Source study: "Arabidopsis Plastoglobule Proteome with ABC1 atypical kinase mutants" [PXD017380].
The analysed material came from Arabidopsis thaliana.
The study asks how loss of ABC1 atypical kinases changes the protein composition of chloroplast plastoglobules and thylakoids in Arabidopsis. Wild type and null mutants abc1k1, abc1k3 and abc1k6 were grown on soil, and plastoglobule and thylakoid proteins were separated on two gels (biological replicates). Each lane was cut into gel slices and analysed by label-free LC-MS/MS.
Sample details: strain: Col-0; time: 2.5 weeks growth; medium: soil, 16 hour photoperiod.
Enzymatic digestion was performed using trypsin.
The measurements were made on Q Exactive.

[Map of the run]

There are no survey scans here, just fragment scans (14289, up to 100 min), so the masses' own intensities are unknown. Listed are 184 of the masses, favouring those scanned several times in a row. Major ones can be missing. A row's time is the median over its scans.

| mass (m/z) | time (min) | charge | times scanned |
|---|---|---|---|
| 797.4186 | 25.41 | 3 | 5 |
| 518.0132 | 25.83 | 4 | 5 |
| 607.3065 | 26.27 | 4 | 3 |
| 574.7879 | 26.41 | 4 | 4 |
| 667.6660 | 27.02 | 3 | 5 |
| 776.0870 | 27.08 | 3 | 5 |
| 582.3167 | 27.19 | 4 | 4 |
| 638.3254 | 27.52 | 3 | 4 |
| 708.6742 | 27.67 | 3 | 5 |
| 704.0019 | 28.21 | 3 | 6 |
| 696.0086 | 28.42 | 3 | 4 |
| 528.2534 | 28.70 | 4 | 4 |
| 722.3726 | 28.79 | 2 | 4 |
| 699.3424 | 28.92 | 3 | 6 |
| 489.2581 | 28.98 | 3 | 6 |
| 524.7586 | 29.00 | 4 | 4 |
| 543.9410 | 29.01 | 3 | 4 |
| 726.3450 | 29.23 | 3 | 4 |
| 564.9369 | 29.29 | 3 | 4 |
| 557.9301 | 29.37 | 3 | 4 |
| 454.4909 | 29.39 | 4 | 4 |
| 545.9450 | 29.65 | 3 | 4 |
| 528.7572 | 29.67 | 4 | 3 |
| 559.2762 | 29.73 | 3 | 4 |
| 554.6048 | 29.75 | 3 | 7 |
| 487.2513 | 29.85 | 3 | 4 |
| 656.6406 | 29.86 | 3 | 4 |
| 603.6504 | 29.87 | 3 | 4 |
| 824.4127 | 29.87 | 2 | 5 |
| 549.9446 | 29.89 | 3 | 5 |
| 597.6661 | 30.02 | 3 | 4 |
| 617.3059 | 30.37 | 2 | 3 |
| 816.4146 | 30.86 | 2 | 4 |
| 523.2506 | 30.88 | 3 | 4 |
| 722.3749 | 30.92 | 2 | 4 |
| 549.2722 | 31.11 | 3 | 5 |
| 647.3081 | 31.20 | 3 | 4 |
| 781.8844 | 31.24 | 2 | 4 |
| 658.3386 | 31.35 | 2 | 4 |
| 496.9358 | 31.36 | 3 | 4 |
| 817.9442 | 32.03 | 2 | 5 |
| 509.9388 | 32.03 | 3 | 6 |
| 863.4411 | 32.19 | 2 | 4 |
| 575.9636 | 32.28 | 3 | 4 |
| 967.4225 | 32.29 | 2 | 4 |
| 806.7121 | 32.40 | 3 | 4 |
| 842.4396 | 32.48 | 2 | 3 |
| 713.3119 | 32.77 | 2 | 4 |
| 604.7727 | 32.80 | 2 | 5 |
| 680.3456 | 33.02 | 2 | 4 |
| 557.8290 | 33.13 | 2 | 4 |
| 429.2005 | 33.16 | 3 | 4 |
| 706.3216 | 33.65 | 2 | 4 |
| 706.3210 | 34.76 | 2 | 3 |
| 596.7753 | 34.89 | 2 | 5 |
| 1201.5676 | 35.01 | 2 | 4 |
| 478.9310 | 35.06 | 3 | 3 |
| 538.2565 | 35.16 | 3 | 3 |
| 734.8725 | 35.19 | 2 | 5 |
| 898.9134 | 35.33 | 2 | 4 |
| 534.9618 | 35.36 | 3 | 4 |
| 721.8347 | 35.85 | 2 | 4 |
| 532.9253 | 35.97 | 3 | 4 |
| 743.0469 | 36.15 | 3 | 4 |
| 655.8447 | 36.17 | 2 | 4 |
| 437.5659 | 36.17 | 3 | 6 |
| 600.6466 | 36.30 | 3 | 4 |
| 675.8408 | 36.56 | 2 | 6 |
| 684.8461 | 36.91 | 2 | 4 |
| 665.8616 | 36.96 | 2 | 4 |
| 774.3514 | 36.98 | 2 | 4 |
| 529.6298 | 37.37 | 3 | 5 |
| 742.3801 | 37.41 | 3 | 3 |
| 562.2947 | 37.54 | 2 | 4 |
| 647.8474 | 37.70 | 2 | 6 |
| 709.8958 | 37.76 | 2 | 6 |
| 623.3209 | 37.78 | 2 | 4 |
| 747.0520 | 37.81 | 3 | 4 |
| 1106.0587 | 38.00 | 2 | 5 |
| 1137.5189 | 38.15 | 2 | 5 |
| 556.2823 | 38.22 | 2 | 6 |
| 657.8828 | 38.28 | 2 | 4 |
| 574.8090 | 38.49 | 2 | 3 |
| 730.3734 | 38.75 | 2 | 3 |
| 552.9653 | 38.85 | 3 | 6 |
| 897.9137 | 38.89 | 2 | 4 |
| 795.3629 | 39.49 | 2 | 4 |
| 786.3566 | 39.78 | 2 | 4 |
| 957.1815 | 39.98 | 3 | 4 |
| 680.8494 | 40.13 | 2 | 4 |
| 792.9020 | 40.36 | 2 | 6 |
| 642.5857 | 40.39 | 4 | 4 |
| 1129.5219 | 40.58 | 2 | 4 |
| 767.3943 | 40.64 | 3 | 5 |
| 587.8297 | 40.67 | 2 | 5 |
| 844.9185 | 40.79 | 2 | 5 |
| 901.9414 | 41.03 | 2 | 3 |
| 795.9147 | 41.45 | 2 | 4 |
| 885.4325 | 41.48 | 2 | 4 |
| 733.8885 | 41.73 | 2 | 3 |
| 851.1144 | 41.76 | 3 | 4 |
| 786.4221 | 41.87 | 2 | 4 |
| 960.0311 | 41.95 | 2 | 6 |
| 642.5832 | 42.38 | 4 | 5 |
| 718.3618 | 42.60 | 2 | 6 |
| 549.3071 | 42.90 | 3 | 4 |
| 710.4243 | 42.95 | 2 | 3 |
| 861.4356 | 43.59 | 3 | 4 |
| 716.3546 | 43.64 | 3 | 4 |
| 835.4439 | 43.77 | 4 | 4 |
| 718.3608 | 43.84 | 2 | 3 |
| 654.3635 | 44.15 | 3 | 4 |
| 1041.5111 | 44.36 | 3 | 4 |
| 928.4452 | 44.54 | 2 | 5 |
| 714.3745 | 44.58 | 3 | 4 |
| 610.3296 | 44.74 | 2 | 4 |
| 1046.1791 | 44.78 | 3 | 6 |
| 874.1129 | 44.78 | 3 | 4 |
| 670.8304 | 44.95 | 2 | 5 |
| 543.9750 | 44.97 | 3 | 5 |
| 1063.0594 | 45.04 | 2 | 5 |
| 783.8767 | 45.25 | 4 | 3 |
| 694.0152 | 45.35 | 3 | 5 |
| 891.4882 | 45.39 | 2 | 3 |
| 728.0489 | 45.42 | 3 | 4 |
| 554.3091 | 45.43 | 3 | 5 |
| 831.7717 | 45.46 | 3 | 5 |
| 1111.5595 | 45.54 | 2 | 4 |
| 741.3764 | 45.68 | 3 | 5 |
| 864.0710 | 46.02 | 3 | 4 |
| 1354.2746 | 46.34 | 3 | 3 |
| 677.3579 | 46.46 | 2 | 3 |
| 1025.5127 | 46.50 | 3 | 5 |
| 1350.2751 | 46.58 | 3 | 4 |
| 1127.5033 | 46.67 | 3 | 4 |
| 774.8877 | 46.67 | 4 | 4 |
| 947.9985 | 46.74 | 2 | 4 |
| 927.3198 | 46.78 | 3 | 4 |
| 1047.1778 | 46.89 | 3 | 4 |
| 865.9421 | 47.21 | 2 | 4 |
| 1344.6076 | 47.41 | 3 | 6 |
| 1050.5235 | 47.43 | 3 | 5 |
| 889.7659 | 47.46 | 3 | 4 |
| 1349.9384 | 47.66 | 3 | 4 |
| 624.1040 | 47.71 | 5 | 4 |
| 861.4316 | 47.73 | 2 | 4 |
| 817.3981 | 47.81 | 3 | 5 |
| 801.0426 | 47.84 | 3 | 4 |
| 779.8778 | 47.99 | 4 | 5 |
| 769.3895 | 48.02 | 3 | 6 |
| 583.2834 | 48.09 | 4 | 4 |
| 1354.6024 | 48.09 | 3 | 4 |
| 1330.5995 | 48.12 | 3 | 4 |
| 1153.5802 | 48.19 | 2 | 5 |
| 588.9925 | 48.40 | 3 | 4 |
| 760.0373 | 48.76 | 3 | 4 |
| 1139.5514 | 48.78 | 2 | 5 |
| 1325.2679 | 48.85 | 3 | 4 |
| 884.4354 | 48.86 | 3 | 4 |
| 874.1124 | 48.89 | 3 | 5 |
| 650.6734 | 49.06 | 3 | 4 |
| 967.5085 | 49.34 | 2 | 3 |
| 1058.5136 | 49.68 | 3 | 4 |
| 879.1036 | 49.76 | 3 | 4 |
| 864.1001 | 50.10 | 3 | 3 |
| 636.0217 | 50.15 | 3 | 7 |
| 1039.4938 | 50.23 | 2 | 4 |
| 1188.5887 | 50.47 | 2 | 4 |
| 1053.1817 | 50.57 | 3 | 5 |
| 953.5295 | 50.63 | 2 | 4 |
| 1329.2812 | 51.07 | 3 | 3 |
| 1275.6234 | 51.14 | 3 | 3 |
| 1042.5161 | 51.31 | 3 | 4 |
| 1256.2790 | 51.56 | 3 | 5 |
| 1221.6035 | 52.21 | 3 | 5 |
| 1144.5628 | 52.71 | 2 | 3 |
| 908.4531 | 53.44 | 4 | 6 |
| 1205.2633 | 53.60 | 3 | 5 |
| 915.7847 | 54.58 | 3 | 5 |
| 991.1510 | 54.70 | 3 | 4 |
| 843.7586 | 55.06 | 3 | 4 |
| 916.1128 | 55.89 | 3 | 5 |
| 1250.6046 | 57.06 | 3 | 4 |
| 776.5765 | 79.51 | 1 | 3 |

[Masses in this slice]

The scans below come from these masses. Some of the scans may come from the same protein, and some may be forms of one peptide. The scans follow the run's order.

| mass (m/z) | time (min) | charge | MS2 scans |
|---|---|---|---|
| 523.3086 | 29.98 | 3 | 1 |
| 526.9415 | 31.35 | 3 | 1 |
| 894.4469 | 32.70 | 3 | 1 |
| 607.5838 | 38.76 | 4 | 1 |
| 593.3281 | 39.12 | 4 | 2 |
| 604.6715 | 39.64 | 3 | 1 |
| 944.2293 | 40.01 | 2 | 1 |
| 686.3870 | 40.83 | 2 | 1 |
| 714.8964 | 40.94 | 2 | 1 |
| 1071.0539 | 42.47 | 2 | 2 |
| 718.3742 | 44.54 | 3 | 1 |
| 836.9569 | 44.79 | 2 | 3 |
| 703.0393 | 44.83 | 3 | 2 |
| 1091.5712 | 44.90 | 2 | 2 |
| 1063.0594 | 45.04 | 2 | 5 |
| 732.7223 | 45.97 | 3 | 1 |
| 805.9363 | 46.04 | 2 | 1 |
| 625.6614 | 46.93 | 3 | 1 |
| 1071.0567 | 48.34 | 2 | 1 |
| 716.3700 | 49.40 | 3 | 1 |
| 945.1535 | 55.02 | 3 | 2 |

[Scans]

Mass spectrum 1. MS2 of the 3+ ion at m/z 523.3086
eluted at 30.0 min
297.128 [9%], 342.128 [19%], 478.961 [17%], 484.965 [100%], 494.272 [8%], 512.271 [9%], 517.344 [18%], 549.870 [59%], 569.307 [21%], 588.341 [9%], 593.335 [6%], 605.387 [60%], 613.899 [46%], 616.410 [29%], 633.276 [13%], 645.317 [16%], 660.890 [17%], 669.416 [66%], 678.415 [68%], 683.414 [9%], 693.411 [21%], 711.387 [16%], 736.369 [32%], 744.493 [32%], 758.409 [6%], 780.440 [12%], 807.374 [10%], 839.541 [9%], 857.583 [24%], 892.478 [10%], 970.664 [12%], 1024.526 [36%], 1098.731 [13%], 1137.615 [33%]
ID: DPEQGALLKVKEIK
Probability correct: 99%
Source protein: Chlorophyll a-b binding protein CP26, chloroplastic (LHCB5, Q9XF89)
Assignments: 342.128 = b(3), 484.965 = y(13)+++, 517.344 = y(4), 549.870 = y(10)++, 605.387 = y(11)-NH3++, 613.899 = y(11)++, 616.410 = y(5), 669.416 = y(12)-H2O++, 678.415 = y(12)++, 744.493 = y(6), 807.374 = b(8)-NH3, 857.583 = y(7), 970.664 = y(8), 1098.731 = y(10)

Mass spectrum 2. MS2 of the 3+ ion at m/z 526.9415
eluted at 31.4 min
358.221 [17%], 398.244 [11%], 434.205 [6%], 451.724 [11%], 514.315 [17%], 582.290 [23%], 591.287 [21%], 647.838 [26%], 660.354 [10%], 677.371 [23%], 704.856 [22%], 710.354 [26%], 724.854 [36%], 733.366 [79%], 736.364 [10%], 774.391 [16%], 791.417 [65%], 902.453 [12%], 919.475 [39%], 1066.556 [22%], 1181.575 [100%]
ID: IGNLS[Formyl]FQNYRPNK
Probability correct: 90%
Source protein: Cytochrome f (petA, P56771)
Assignments: 398.244 = b(4), 451.724 = y(7)-NH3++, 514.315 = y(4), 582.290 = y(9)-H2O++, 591.287 = y(9)++, 647.838 = y(10)++, 660.354 = y(5)-NH3, 677.371 = y(5), 704.856 = y(11)++, 724.854 = y(12)-NH3++, 733.366 = y(12)++, 774.391 = y(6)-NH3, 791.417 = y(6), 902.453 = b(8), 919.475 = y(7), 1066.556 = y(8), 1181.575 = y(9)

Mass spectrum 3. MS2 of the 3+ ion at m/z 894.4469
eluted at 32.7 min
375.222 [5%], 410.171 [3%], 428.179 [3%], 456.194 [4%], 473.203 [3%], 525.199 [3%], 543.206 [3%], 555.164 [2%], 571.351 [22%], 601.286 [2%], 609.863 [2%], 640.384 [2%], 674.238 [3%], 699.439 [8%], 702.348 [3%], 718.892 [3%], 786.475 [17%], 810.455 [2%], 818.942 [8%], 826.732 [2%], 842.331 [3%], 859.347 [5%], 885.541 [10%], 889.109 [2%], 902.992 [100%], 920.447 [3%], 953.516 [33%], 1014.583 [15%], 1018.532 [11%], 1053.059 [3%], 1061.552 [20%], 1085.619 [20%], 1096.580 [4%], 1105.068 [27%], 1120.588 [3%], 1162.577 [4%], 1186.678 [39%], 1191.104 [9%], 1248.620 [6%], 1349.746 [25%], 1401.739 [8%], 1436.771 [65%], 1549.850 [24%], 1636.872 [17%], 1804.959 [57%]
ID: SVDGNSSETPASLSYTAEVSKPVVEK
Probability correct: 99%
Source protein: Protein FATTY ACID EXPORT 1, chloroplastic (FAX1, Q93V66)
Assignments: 375.222 = y(3), 473.203 = b(5), 543.206 = b(6)-NH3, 571.351 = y(5), 699.439 = y(6), 718.892 = y(13)++, 786.475 = y(7), 818.942 = y(15)++, 859.347 = b(9)-H2O, 885.541 = y(8), 902.992 = y(17)++, 953.516 = y(18)++, 1014.583 = y(9), 1061.552 = y(20)++, 1085.619 = y(10), 1105.068 = y(21)++, 1186.678 = y(11), 1349.746 = y(12), 1436.771 = y(13), 1549.850 = y(14), 1636.872 = y(15), 1804.959 = y(17)

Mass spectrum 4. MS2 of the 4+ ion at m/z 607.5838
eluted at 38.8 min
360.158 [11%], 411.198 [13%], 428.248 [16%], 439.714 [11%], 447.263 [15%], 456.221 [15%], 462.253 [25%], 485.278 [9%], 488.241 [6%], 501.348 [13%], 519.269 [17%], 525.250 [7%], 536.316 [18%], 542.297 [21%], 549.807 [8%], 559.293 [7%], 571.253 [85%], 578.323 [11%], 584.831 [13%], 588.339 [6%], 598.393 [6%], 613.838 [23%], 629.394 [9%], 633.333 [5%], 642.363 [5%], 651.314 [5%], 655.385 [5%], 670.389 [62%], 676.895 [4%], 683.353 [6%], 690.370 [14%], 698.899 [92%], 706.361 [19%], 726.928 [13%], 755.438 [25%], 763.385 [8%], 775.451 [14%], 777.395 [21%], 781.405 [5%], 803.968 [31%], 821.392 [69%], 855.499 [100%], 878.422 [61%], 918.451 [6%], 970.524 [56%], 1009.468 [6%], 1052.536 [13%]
ID: LHPGGPFDPLGLAK[Carbamidomethyl]DPEQGALLK
Probability correct: 50%
Could also be: LH[Carbamidomethyl]PGGPFDPLGLAKDPEQGALLK (15%)
Same sequence; the site is what is uncertain.
Source protein: Chlorophyll a-b binding protein CP26, chloroplastic (LHCB5, Q9XF89), if the peptide is right
Assignments, assuming the first: 360.158 = int. PFD, 411.198 = b(8)++, 428.248 = y(8)++, 447.263 = y(12)+++, 462.253 = b(5), 501.348 = y(5), 536.316 = y(15)+++, 559.293 = b(6), 571.253 = int. PGGPFD, 578.323 = y(10)++, 613.838 = y(11)++, 629.394 = y(6), 670.389 = y(12)++, 690.370 = y(13)-NH3++, 698.899 = y(13)++, 706.361 = b(7), 755.438 = y(14)++, 803.968 = y(15)++, 821.392 = b(8), 855.499 = y(8), 918.451 = b(9), 970.524 = y(9)

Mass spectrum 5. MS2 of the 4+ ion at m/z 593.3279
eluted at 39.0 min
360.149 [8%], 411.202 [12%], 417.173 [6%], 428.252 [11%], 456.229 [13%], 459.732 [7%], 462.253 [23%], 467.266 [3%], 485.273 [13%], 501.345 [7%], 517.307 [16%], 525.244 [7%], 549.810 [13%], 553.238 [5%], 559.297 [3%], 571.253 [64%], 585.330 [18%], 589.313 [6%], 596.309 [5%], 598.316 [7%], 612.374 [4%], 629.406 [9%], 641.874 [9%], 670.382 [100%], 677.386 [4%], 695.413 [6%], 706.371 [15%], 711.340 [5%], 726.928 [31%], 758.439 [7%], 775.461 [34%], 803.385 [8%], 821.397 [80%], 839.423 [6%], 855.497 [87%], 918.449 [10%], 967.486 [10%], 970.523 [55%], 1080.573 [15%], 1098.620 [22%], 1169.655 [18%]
ID: LHPGGPFDPLGLAKDPEQGALLK
Probability correct: 99%
Source protein: Chlorophyll a-b binding protein CP26, chloroplastic (LHCB5, Q9XF89)
Assignments: 411.202 = b(8)++, 428.252 = y(8)++, 456.229 = int. PGGPF, 459.732 = b(9)++, 462.253 = b(5), 501.345 = y(5), 517.307 = y(15)+++, 549.810 = y(10)++, 559.297 = b(6), 571.253 = int. PGGPFD, 585.330 = y(11)++, 596.309 = int. PEQGAL, 612.374 = y(6)-NH3, 629.406 = y(6), 641.874 = y(12)++, 670.382 = y(13)++, 706.371 = b(7), 726.928 = y(14)++, 758.439 = y(7), 775.461 = y(15)++, 803.385 = b(8)-H2O, 821.397 = b(8), 855.497 = y(8), 918.449 = b(9), 970.523 = y(9), 1098.620 = y(10), 1169.655 = y(11)

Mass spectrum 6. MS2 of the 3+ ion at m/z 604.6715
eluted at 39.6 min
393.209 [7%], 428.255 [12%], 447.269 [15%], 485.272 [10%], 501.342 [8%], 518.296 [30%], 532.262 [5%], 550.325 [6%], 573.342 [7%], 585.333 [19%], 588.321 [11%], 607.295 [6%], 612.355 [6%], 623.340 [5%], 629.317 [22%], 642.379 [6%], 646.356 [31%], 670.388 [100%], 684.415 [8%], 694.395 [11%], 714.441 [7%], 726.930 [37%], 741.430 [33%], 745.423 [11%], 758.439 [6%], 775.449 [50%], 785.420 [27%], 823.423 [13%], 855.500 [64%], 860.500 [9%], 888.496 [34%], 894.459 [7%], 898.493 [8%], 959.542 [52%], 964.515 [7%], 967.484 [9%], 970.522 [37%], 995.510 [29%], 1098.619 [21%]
Against scan 5, this peptide measures about 558.29 Da lighter. Shared peaks include scan 5's y(8), y(8)++, y(9), y(10), y(11)++, y(13)++, y(14)++ and y(15)++.
ID: FDPLGLAKDPEQGALLK
Probability correct: 99%
Source protein: Chlorophyll a-b binding protein CP26, chloroplastic (LHCB5, Q9XF89)
Assignments: 428.255 = y(8)++, 501.342 = y(5), 585.333 = y(11)++, 670.388 = y(13)++, 726.930 = y(14)++, 758.439 = y(7), 775.449 = y(15)++, 855.500 = y(8), 970.522 = y(9), 1098.619 = y(10)

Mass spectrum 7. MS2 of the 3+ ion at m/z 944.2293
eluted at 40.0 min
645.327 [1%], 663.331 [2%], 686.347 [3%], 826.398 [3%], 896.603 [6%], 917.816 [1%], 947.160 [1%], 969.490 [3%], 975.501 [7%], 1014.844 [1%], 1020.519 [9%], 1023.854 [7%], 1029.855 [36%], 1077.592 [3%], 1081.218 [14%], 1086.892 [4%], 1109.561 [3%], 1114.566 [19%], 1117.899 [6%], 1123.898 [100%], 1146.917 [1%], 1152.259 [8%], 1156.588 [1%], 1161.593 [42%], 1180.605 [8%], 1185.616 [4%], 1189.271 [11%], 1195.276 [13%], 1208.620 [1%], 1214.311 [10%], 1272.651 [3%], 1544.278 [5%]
ID: unidentified

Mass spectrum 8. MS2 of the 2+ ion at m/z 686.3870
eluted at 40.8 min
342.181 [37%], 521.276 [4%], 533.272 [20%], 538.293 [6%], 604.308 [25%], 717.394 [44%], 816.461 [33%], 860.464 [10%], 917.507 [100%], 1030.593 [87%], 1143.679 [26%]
ID: NNLLTVIAGTAER
Probability correct: 99%
Source protein: Chlorophyll a-b binding protein CP26, chloroplastic (LHCB5, Q9XF89)
Assignments: 342.181 = b(3), 533.272 = y(5), 604.308 = y(6), 717.394 = y(7), 816.461 = y(8), 917.507 = y(9), 1030.593 = y(10), 1143.679 = y(11)

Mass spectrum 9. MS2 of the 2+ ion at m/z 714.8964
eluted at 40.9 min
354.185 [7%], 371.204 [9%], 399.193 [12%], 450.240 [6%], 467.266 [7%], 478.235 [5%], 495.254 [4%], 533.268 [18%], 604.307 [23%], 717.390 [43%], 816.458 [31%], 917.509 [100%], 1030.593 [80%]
Relative to scan 8, this peptide measures about 57.02 Da heavier. Recurring here: scan 8's y(5), y(6), y(7), y(8), y(9) and y(10). Moved by the same mass: that scan's b(3) to 399.193 (b(4) here).
ID: GNNLLTVIAGTAER
Probability correct: 90%
Source protein: Chlorophyll a-b binding protein CP26, chloroplastic (LHCB5, Q9XF89)
Assignments: 371.204 = a(4), 399.193 = b(4), 495.254 = b(5)-NH3, 533.268 = y(5), 604.307 = y(6), 717.390 = y(7), 816.458 = y(8), 917.509 = y(9), 1030.593 = y(10)

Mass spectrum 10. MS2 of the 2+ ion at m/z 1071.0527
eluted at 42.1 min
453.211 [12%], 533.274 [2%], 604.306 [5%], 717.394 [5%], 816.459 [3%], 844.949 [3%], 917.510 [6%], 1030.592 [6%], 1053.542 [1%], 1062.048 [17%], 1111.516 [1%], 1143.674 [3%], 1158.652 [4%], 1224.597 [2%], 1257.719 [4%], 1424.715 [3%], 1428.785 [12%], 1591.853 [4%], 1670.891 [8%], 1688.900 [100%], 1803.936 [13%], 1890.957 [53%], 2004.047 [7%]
Against scan 9, the neutral mass is about 712.31 Da heavier. Recurring here: scan 9's y(5), y(6), y(7), y(8), y(9) and y(10). Shifted by that mass: that scan's b(4) to 1111.516 (b(10) here).
ID: HLSDP[Oxidation]FGNNLLTVIAGTAER
Probability correct: 65%
Source protein: Chlorophyll a-b binding protein CP26, chloroplastic (LHCB5, Q9XF89), if the peptide is right
Assignments: 453.211 = b(4), 533.274 = y(5), 604.306 = y(6), 717.394 = y(7), 816.459 = y(8), 844.949 = y(16)++, 917.510 = y(9), 1030.592 = y(10), 1062.048 = p-H2O++, 1111.516 = b(10), 1143.674 = y(11), 1224.597 = b(11), 1257.719 = y(12), 1424.715 = b(13), 1428.785 = y(14), 1670.891 = y(16)-H2O, 1688.900 = y(16), 1803.936 = y(17), 1890.957 = y(18), 2004.047 = y(19)

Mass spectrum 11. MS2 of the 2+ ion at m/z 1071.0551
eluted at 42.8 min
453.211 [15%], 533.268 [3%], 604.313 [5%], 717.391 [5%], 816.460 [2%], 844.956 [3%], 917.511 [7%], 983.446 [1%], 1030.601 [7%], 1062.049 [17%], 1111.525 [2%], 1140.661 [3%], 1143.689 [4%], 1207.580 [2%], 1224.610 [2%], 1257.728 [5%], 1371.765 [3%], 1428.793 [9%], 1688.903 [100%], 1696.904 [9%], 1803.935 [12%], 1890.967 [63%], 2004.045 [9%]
Compared with scan 9, this peptide measures about 712.32 Da heavier. Recurring here: scan 9's y(5), y(6), y(7), y(8), y(9) and y(10). Moved by the same mass: scan 9's b(4) to 1111.525 (b(10) here).
ID: HLSDP[Oxidation]FGNNLLTVIAGTAER
Probability correct: 75%
Source protein: Chlorophyll a-b binding protein CP26, chloroplastic (LHCB5, Q9XF89), if the peptide is right
Assignments: 453.211 = b(4), 533.268 = y(5), 604.313 = y(6), 717.391 = y(7), 816.460 = y(8), 844.956 = y(16)++, 917.511 = y(9), 1030.601 = y(10), 1062.049 = p-H2O++, 1111.525 = b(10), 1143.689 = y(11), 1207.580 = b(11)-NH3, 1224.610 = b(11), 1257.728 = y(12), 1371.765 = y(13), 1428.793 = y(14), 1688.903 = y(16), 1803.935 = y(17), 1890.967 = y(18), 2004.045 = y(19)

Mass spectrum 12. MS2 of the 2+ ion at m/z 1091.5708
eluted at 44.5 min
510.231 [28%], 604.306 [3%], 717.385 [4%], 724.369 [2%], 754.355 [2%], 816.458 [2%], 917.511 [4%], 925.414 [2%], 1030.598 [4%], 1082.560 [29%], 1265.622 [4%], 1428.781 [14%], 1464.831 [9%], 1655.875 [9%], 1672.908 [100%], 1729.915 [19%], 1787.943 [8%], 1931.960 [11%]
ID: [Carbamidomethyl]-HLSDPFGNNLLTVIAGTAER
Probability correct: 25%
Could also be: H[Carbamidomethyl]LSDPFGNNLLTVIAGTAER (15%)
Same sequence; the site is what is uncertain.
Source protein: Chlorophyll a-b binding protein CP26, chloroplastic (LHCB5, Q9XF89), if the peptide is right
Assignments, assuming the first: 510.231 = b(4), 604.306 = y(6), 717.385 = y(7), 724.369 = b(13)-H2O++, 754.355 = b(6), 816.458 = y(8), 917.511 = y(9), 925.414 = b(8), 1030.598 = y(10), 1082.560 = p-H2O++, 1265.622 = b(11), 1428.781 = y(14), 1655.875 = y(16)-NH3, 1672.908 = y(16), 1787.943 = y(17)

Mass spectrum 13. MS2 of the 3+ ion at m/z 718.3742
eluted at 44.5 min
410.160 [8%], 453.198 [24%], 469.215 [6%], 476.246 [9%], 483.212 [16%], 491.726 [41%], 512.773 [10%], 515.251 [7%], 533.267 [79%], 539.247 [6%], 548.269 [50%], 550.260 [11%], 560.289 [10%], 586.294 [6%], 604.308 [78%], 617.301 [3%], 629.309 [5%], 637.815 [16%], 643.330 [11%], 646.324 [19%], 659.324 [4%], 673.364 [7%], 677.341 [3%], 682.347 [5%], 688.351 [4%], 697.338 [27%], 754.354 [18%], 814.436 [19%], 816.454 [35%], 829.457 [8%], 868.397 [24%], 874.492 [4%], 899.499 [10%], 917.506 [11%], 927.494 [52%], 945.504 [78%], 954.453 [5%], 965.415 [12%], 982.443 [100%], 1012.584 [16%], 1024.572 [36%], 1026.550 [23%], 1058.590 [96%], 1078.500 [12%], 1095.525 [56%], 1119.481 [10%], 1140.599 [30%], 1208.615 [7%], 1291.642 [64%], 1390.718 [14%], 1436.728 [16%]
Compared with scan 9, this peptide measures about 724.32 Da heavier. Recurring here: scan 9's y(5), y(6) and y(8).
ID: HLSDPFGNNLLT[Formyl]VIAGTAER
Probability correct: 90%
Source protein: Chlorophyll a-b binding protein CP26, chloroplastic (LHCB5, Q9XF89)
Assignments: 476.246 = y(4), 483.212 = b(9)-NH3++, 491.726 = b(9)++, 515.251 = y(5)-H2O, 533.267 = y(5), 548.269 = b(10)++, 550.260 = b(5), 586.294 = y(6)-H2O, 604.308 = y(6), 697.338 = b(6), 754.354 = b(7), 816.454 = y(8), 868.397 = b(8), 927.494 = y(9)-H2O, 945.504 = y(9), 954.453 = a(9), 965.415 = b(9)-NH3, 982.443 = b(9), 1058.590 = y(10), 1078.500 = b(10)-NH3, 1095.525 = b(10), 1208.615 = b(11), 1436.728 = b(13)

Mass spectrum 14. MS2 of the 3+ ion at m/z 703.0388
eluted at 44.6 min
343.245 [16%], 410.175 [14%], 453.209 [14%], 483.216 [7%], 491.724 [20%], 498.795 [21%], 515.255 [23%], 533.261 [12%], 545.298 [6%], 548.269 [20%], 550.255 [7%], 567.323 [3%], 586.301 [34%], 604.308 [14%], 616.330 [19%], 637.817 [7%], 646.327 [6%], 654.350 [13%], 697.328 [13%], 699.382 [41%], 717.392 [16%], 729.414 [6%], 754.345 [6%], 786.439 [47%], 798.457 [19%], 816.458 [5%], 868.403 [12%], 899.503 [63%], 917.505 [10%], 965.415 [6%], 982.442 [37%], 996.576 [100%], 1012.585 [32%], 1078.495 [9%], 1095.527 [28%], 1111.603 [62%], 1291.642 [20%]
Against scan 13, the neutral mass is about 46.01 Da lighter. The peaks in common include scan 13's b(8), b(9), b(9)++, b(10), b(10)++, y(5), y(6) and y(8). Shifted by that mass: scan 13's y(9) to 899.503, y(10) to 1012.585.
ID: HLSDPFGNNLLT[Dehydrated]VIAGTAER
Probability correct: 55%
Could also be: HLSDPFGNNLLTVIAGT[Dehydrated]AER (20%); HLSDPFGNNLLTVIAGTAE[Dehydrated]R (10%)
Same sequence; the site is what is uncertain.
Source protein: Chlorophyll a-b binding protein CP26, chloroplastic (LHCB5, Q9XF89)
Assignments, assuming the first: 453.209 = b(4), 483.216 = b(9)-NH3++, 491.724 = b(9)++, 515.255 = y(5)-H2O, 533.261 = y(5), 548.269 = b(10)++, 550.255 = b(5), 586.301 = y(6)-H2O, 604.308 = y(6), 637.817 = b(12)-NH3++, 646.327 = b(12)++, 697.328 = b(6), 699.382 = y(7)-H2O, 717.392 = y(7), 754.345 = b(7), 798.457 = y(8)-H2O, 816.458 = y(8), 868.403 = b(8), 899.503 = y(9), 965.415 = b(9)-NH3, 982.442 = b(9), 1012.585 = y(10), 1078.495 = b(10)-NH3, 1095.527 = b(10), 1291.642 = b(12)

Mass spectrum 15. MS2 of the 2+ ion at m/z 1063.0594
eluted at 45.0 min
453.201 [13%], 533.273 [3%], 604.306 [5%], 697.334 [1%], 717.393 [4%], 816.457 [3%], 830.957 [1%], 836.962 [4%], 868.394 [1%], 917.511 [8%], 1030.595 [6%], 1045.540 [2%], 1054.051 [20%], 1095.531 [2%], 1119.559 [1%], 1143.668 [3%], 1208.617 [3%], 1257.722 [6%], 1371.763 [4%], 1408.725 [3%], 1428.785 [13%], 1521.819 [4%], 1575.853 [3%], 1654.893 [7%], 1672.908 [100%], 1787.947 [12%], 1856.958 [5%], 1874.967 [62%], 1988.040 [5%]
Relative to scan 13, the neutral mass is about 28.00 Da lighter. Shared peaks include that scan's b(6), b(8), b(10), b(11), y(5), y(6) and y(8). Moved by the same mass: scan 13's b(13) to 1408.725, y(9) to 917.511, y(10) to 1030.595.
ID: HLSDPFGNNLLTVIAGTAER
Probability correct: 99%
Source protein: Chlorophyll a-b binding protein CP26, chloroplastic (LHCB5, Q9XF89)
Assignments: 533.273 = y(5), 604.306 = y(6), 697.334 = b(6), 717.393 = y(7), 816.457 = y(8), 836.962 = y(16)++, 868.394 = b(8), 917.511 = y(9), 1030.595 = y(10), 1054.051 = p-H2O++, 1095.531 = b(10), 1143.668 = y(11), 1208.617 = b(11), 1257.722 = y(12), 1371.763 = y(13), 1408.725 = b(13), 1428.785 = y(14), 1521.819 = b(14), 1575.853 = y(15), 1654.893 = y(16)-H2O, 1672.908 = y(16), 1787.947 = y(17), 1856.958 = y(18)-H2O, 1874.967 = y(18), 1988.040 = y(19)

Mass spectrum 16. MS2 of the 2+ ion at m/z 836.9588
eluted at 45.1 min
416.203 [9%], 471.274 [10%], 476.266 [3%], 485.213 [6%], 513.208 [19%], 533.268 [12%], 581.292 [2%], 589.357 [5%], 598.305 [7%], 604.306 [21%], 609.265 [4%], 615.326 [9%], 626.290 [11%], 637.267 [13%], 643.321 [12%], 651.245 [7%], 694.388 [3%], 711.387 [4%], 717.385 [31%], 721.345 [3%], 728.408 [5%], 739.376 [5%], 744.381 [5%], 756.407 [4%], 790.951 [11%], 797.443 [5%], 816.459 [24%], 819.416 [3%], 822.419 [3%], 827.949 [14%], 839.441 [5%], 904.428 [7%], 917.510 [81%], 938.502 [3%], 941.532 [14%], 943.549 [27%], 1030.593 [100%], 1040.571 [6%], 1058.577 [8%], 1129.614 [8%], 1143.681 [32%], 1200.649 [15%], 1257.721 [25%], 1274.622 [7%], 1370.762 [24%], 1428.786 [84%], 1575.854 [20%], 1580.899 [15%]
Compared with scan 9, this peptide measures about 244.12 Da heavier. The peaks in common include scan 9's y(5), y(6), y(7), y(8), y(9) and y(10). Moved by the same mass: that scan's b(4) to 643.321 (b(6) here).
ID: PFGNNLLTVIAGTAER
Probability correct: 99%
Source protein: Chlorophyll a-b binding protein CP26, chloroplastic (LHCB5, Q9XF89)
Assignments: 513.208 = b(5)-NH3, 533.268 = y(5), 604.306 = y(6), 615.326 = a(6), 626.290 = b(6)-NH3, 643.321 = b(6), 717.385 = y(7), 728.408 = a(7), 739.376 = b(7)-NH3, 756.407 = b(7), 816.459 = y(8), 827.949 = p-H2O++, 839.441 = b(8)-H2O, 917.510 = y(9), 1030.593 = y(10), 1143.681 = y(11), 1257.721 = y(12), 1428.786 = y(14), 1575.854 = y(15)

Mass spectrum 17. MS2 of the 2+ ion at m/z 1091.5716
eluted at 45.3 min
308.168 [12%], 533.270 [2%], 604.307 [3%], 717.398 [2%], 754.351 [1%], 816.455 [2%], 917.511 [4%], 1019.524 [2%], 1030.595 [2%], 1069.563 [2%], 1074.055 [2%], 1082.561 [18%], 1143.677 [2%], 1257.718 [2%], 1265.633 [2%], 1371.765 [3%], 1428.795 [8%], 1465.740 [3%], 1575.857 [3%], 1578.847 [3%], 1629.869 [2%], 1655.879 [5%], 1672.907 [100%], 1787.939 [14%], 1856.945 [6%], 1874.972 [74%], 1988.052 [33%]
ID: H[Carbamidomethyl]LSDPFGNNLLTVIAGTAER
Probability correct: 50%
Could also be: [Carbamidomethyl]-HLSDPFGNNLLTVIAGTAER (40%)
Same sequence; the site is what is uncertain.
Source protein: Chlorophyll a-b binding protein CP26, chloroplastic (LHCB5, Q9XF89)
Assignments, assuming the first: 533.270 = y(5), 604.307 = y(6), 717.398 = y(7), 754.351 = b(6), 816.455 = y(8), 917.511 = y(9), 1030.595 = y(10), 1082.561 = p-H2O++, 1143.677 = y(11), 1257.718 = y(12), 1265.633 = b(11), 1371.765 = y(13), 1428.795 = y(14), 1465.740 = b(13), 1575.857 = y(15), 1578.847 = b(14), 1655.879 = y(16)-NH3, 1672.907 = y(16), 1787.939 = y(17), 1856.945 = y(18)-H2O, 1874.972 = y(18), 1988.052 = y(19)

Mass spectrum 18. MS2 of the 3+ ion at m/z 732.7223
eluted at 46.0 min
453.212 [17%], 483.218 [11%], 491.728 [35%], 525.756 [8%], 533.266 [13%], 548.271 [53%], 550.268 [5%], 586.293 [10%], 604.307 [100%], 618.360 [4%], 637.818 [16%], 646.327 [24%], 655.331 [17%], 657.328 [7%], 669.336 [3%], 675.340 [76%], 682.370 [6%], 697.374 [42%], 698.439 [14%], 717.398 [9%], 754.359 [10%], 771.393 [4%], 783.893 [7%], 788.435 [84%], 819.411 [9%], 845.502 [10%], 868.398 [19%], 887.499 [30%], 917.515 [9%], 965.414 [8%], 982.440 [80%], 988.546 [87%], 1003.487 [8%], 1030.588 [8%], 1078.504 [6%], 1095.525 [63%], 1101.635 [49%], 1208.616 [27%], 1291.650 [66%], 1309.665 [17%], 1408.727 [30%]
Against scan 15, this peptide measures about 71.04 Da heavier. Recurring here: that scan's b(8), b(10), b(11) and b(13). Shifted by that mass: scan 15's y(5) to 604.307 (y(6) here), y(6) to 675.340 (y(7) here), y(7) to 788.435 (y(8) here), y(8) to 887.499 (y(9) here), y(9) to 988.546 (y(10) here).
ID: HLSDPFGNNLLTVIAGTAERA
Probability correct: 99%
Source protein: Chlorophyll a-b binding protein CP26, chloroplastic (LHCB5, Q9XF89)
Assignments: 453.212 = b(4), 483.218 = b(9)-NH3++, 491.728 = b(9)++, 548.271 = b(10)++, 550.268 = b(5), 586.293 = y(6)-H2O, 604.307 = y(6), 646.327 = b(12)-H2O++, 655.331 = b(12)++, 657.328 = y(7)-H2O, 675.340 = y(7), 754.359 = b(7), 771.393 = y(8)-NH3, 788.435 = y(8), 868.398 = b(8), 887.499 = y(9), 965.414 = b(9)-NH3, 982.440 = b(9), 988.546 = y(10), 1078.504 = b(10)-NH3, 1095.525 = b(10), 1101.635 = y(11), 1208.616 = b(11), 1291.650 = b(12)-H2O, 1309.665 = b(12), 1408.727 = b(13)

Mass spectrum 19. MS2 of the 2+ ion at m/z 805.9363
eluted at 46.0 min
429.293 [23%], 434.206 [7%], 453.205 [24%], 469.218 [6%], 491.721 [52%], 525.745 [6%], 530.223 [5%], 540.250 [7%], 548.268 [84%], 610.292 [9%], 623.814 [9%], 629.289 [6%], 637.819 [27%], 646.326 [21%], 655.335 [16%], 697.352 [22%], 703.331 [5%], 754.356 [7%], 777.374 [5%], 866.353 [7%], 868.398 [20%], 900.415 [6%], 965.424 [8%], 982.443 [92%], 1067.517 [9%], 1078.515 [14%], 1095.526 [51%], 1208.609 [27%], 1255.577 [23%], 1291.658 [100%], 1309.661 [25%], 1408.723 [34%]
Compared with scan 15, the neutral mass is about 514.25 Da lighter. Shared peaks include scan 15's b(8), b(10), b(11) and b(13).
ID: HLSDPFGNNLLTVIA
Probability correct: 99%
Source protein: Chlorophyll a-b binding protein CP26, chloroplastic (LHCB5, Q9XF89)
Assignments: 491.721 = b(9)++, 548.268 = b(10)++, 646.326 = b(12)-H2O++, 655.335 = b(12)++, 754.356 = b(7), 868.398 = b(8), 965.424 = b(9)-NH3, 982.443 = b(9), 1095.526 = b(10), 1208.609 = b(11), 1291.658 = b(12)-H2O, 1309.661 = b(12), 1408.723 = b(13)

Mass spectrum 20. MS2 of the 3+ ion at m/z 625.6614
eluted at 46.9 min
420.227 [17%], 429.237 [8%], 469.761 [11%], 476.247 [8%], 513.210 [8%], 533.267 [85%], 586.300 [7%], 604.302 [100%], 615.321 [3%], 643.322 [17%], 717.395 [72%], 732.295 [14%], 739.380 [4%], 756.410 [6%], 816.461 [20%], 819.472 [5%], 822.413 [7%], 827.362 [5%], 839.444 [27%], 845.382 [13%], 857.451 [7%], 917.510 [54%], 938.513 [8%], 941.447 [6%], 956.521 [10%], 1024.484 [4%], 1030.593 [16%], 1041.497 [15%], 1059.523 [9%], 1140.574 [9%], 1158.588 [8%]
Against scan 16, this peptide measures about 202.06 Da heavier. Recurring here: that scan's y(5), y(6), y(7), y(8), y(9) and y(10). Moved by the same mass: that scan's b(6) to 845.382 (b(8) here).
ID: SDPFGNNLLTVIAGTAER
Probability correct: 90%
Source protein: Chlorophyll a-b binding protein CP26, chloroplastic (LHCB5, Q9XF89)
Assignments: 476.247 = y(4), 533.267 = y(5), 586.300 = y(6)-H2O, 604.302 = y(6), 643.322 = int. PFGNNL, 717.395 = y(7), 732.295 = b(7), 816.461 = y(8), 827.362 = b(8)-H2O, 845.382 = b(8), 917.510 = y(9), 941.447 = b(9)-NH3, 1030.593 = y(10), 1041.497 = b(10)-H2O, 1059.523 = b(10), 1140.574 = b(11)-H2O, 1158.588 = b(11)

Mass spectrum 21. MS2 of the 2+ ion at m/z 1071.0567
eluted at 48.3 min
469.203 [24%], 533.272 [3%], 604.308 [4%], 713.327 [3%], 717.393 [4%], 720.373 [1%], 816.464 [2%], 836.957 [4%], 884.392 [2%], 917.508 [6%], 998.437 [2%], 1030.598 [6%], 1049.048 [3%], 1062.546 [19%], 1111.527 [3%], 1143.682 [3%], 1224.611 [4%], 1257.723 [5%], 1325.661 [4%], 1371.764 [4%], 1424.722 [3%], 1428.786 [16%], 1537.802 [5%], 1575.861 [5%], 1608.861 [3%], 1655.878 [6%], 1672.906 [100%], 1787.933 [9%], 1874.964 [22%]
Relative to scan 15, this peptide measures about 15.99 Da heavier. Recurring here: scan 15's y(12), y(13), y(14), y(15), y(16), y(16)++, y(17) and y(18). Moved by the same mass: that scan's b(6) to 713.327, b(8) to 884.392, b(10) to 1111.527, b(11) to 1224.611, b(13) to 1424.722.
ID: H[Oxidation]LSDPFGNNLLTVIAGTAER
Probability correct: 75%
Source protein: Chlorophyll a-b binding protein CP26, chloroplastic (LHCB5, Q9XF89), if the peptide is right
Assignments: 469.203 = b(4), 533.272 = y(5), 604.308 = y(6), 713.327 = b(6), 717.393 = y(7), 816.464 = y(8), 836.957 = y(16)++, 884.392 = b(8), 917.508 = y(9), 998.437 = b(9), 1030.598 = y(10), 1062.546 = p-NH3++, 1111.527 = b(10), 1143.682 = y(11), 1224.611 = b(11), 1257.723 = y(12), 1325.661 = b(12), 1371.764 = y(13), 1424.722 = b(13), 1428.786 = y(14), 1537.802 = b(14), 1575.861 = y(15), 1608.861 = b(15), 1655.878 = y(16)-NH3, 1672.906 = y(16), 1787.933 = y(17), 1874.964 = y(18)

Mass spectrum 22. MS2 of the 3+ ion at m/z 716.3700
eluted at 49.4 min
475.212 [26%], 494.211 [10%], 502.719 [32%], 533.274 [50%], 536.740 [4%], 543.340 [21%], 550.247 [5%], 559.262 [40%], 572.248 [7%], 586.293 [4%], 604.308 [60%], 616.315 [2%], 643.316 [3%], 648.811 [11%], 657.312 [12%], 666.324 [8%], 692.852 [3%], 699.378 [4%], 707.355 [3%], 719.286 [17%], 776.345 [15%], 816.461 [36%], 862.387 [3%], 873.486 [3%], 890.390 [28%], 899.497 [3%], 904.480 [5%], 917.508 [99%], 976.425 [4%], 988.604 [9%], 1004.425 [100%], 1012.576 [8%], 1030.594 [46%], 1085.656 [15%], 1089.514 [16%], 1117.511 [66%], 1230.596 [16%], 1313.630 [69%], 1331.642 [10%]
ID: HLSDPFGNNLLTVIAGTAER with a sodium ion in place of a proton (+21.982 Da); the site is not settled
Probability correct: 40%
Source protein: Chlorophyll a-b binding protein CP26, chloroplastic (LHCB5, Q9XF89), if the peptide is right
Assignments: 502.719 = b(9)++, 533.274 = y(5), 550.247 = b(10)-H2O++, 559.262 = b(10)++, 572.248 = b(5), 586.293 = y(6)-H2O, 604.308 = y(6), 657.312 = b(12)-H2O++, 666.324 = b(12)++, 699.378 = y(7)-H2O, 707.355 = b(13)-NH3++, 776.345 = b(7), 816.461 = y(8), 862.387 = a(8), 890.390 = b(8), 899.497 = y(9)-H2O, 917.508 = y(9), 976.425 = a(9), 1004.425 = b(9), 1012.576 = y(10)-H2O, 1030.594 = y(10), 1089.514 = a(10), 1117.511 = b(10), 1230.596 = b(11), 1313.630 = b(12)-H2O, 1331.642 = b(12)

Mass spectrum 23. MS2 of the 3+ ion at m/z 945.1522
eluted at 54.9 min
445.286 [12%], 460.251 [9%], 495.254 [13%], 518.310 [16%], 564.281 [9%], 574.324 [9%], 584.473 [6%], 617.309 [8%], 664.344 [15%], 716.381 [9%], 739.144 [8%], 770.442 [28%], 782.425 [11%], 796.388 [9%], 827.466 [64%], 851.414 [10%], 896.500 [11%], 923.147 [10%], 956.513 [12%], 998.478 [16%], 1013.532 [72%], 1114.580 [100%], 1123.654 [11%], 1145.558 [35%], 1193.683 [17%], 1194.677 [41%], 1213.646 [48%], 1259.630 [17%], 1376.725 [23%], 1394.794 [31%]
ID: LAMFAM[Oxidation]LGFFIQAYVTGEGPVENLAK
Probability correct: 55%
Could also be: LAM[Oxidation]FAMLGFFIQAYVTGEGPVENLAK (30%)
Same sequence; the site is what is uncertain.
Source protein: Chlorophyll a-b binding protein CP26, chloroplastic (LHCB5, Q9XF89)
Assignments, assuming the first: 574.324 = y(5), 770.442 = y(7), 827.466 = y(8), 851.414 = b(8), 956.513 = y(9), 998.478 = b(9), 1013.532 = y(10), 1114.580 = y(11), 1145.558 = b(10), 1213.646 = y(12), 1259.630 = y(23)++, 1376.725 = y(13)

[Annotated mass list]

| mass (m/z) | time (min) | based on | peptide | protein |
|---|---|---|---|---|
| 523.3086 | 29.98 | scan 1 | DPEQGALLKVKEIK | LHCB5 |
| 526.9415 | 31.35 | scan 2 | IGNLS[Formyl]FQNYRPNK | petA |
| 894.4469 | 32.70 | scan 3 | SVDGNSSETPASLSYTAEVSKPVVEK | FAX1 |
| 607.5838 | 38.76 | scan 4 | LHPGGPFDPLGLAK[Carbamidomethyl]DPEQGALLK (uncertain) | LHCB5, if the peptide is right |
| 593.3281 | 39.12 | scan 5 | LHPGGPFDPLGLAKDPEQGALLK | LHCB5 |
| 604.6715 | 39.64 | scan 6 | FDPLGLAKDPEQGALLK | LHCB5 |
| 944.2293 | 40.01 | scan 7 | unknown | - |
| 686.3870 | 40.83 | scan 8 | NNLLTVIAGTAER | LHCB5 |
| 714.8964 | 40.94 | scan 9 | GNNLLTVIAGTAER | LHCB5 |
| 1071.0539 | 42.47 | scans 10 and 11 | HLSDP[Oxidation]FGNNLLTVIAGTAER (uncertain) | LHCB5, if the peptide is right |
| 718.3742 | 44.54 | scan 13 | HLSDPFGNNLLT[Formyl]VIAGTAER | LHCB5 |
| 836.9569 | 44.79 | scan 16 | PFGNNLLTVIAGTAER | LHCB5 |
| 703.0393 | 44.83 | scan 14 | HLSDPFGNNLLT[Dehydrated]VIAGTAER (site uncertain) | LHCB5 |
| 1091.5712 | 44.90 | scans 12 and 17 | H[Carbamidomethyl]LSDPFGNNLLTVIAGTAER (site uncertain) | LHCB5 |
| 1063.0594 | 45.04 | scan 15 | HLSDPFGNNLLTVIAGTAER | LHCB5 |
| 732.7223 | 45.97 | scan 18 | HLSDPFGNNLLTVIAGTAERA | LHCB5 |
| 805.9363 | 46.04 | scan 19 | HLSDPFGNNLLTVIA | LHCB5 |
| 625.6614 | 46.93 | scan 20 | SDPFGNNLLTVIAGTAER | LHCB5 |
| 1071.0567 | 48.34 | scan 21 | H[Oxidation]LSDPFGNNLLTVIAGTAER (uncertain) | LHCB5, if the peptide is right |
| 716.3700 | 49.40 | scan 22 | HLSDPFGNNLLTVIAGTAER and a sodium ion in place of a proton (+21.982 Da), position not fixed by the fragments (only a guess) | LHCB5, if the peptide is right |
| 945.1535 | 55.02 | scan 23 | LAMFAM[Oxidation]LGFFIQAYVTGEGPVENLAK (site uncertain) | LHCB5 |

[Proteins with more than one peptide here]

- Scans 1, 5, 6, 8, 9, 13, 14, 15, 16, 17, 18, 19, 20 and 23: 11 peptides of Chlorophyll a-b binding protein CP26, chloroplastic (LHCB5, Q9XF89). These scans cover residues 200-227 and 231-277 of its 280 residues. Scans 4, 10, 11, 12, 21 and 22 may belong here too.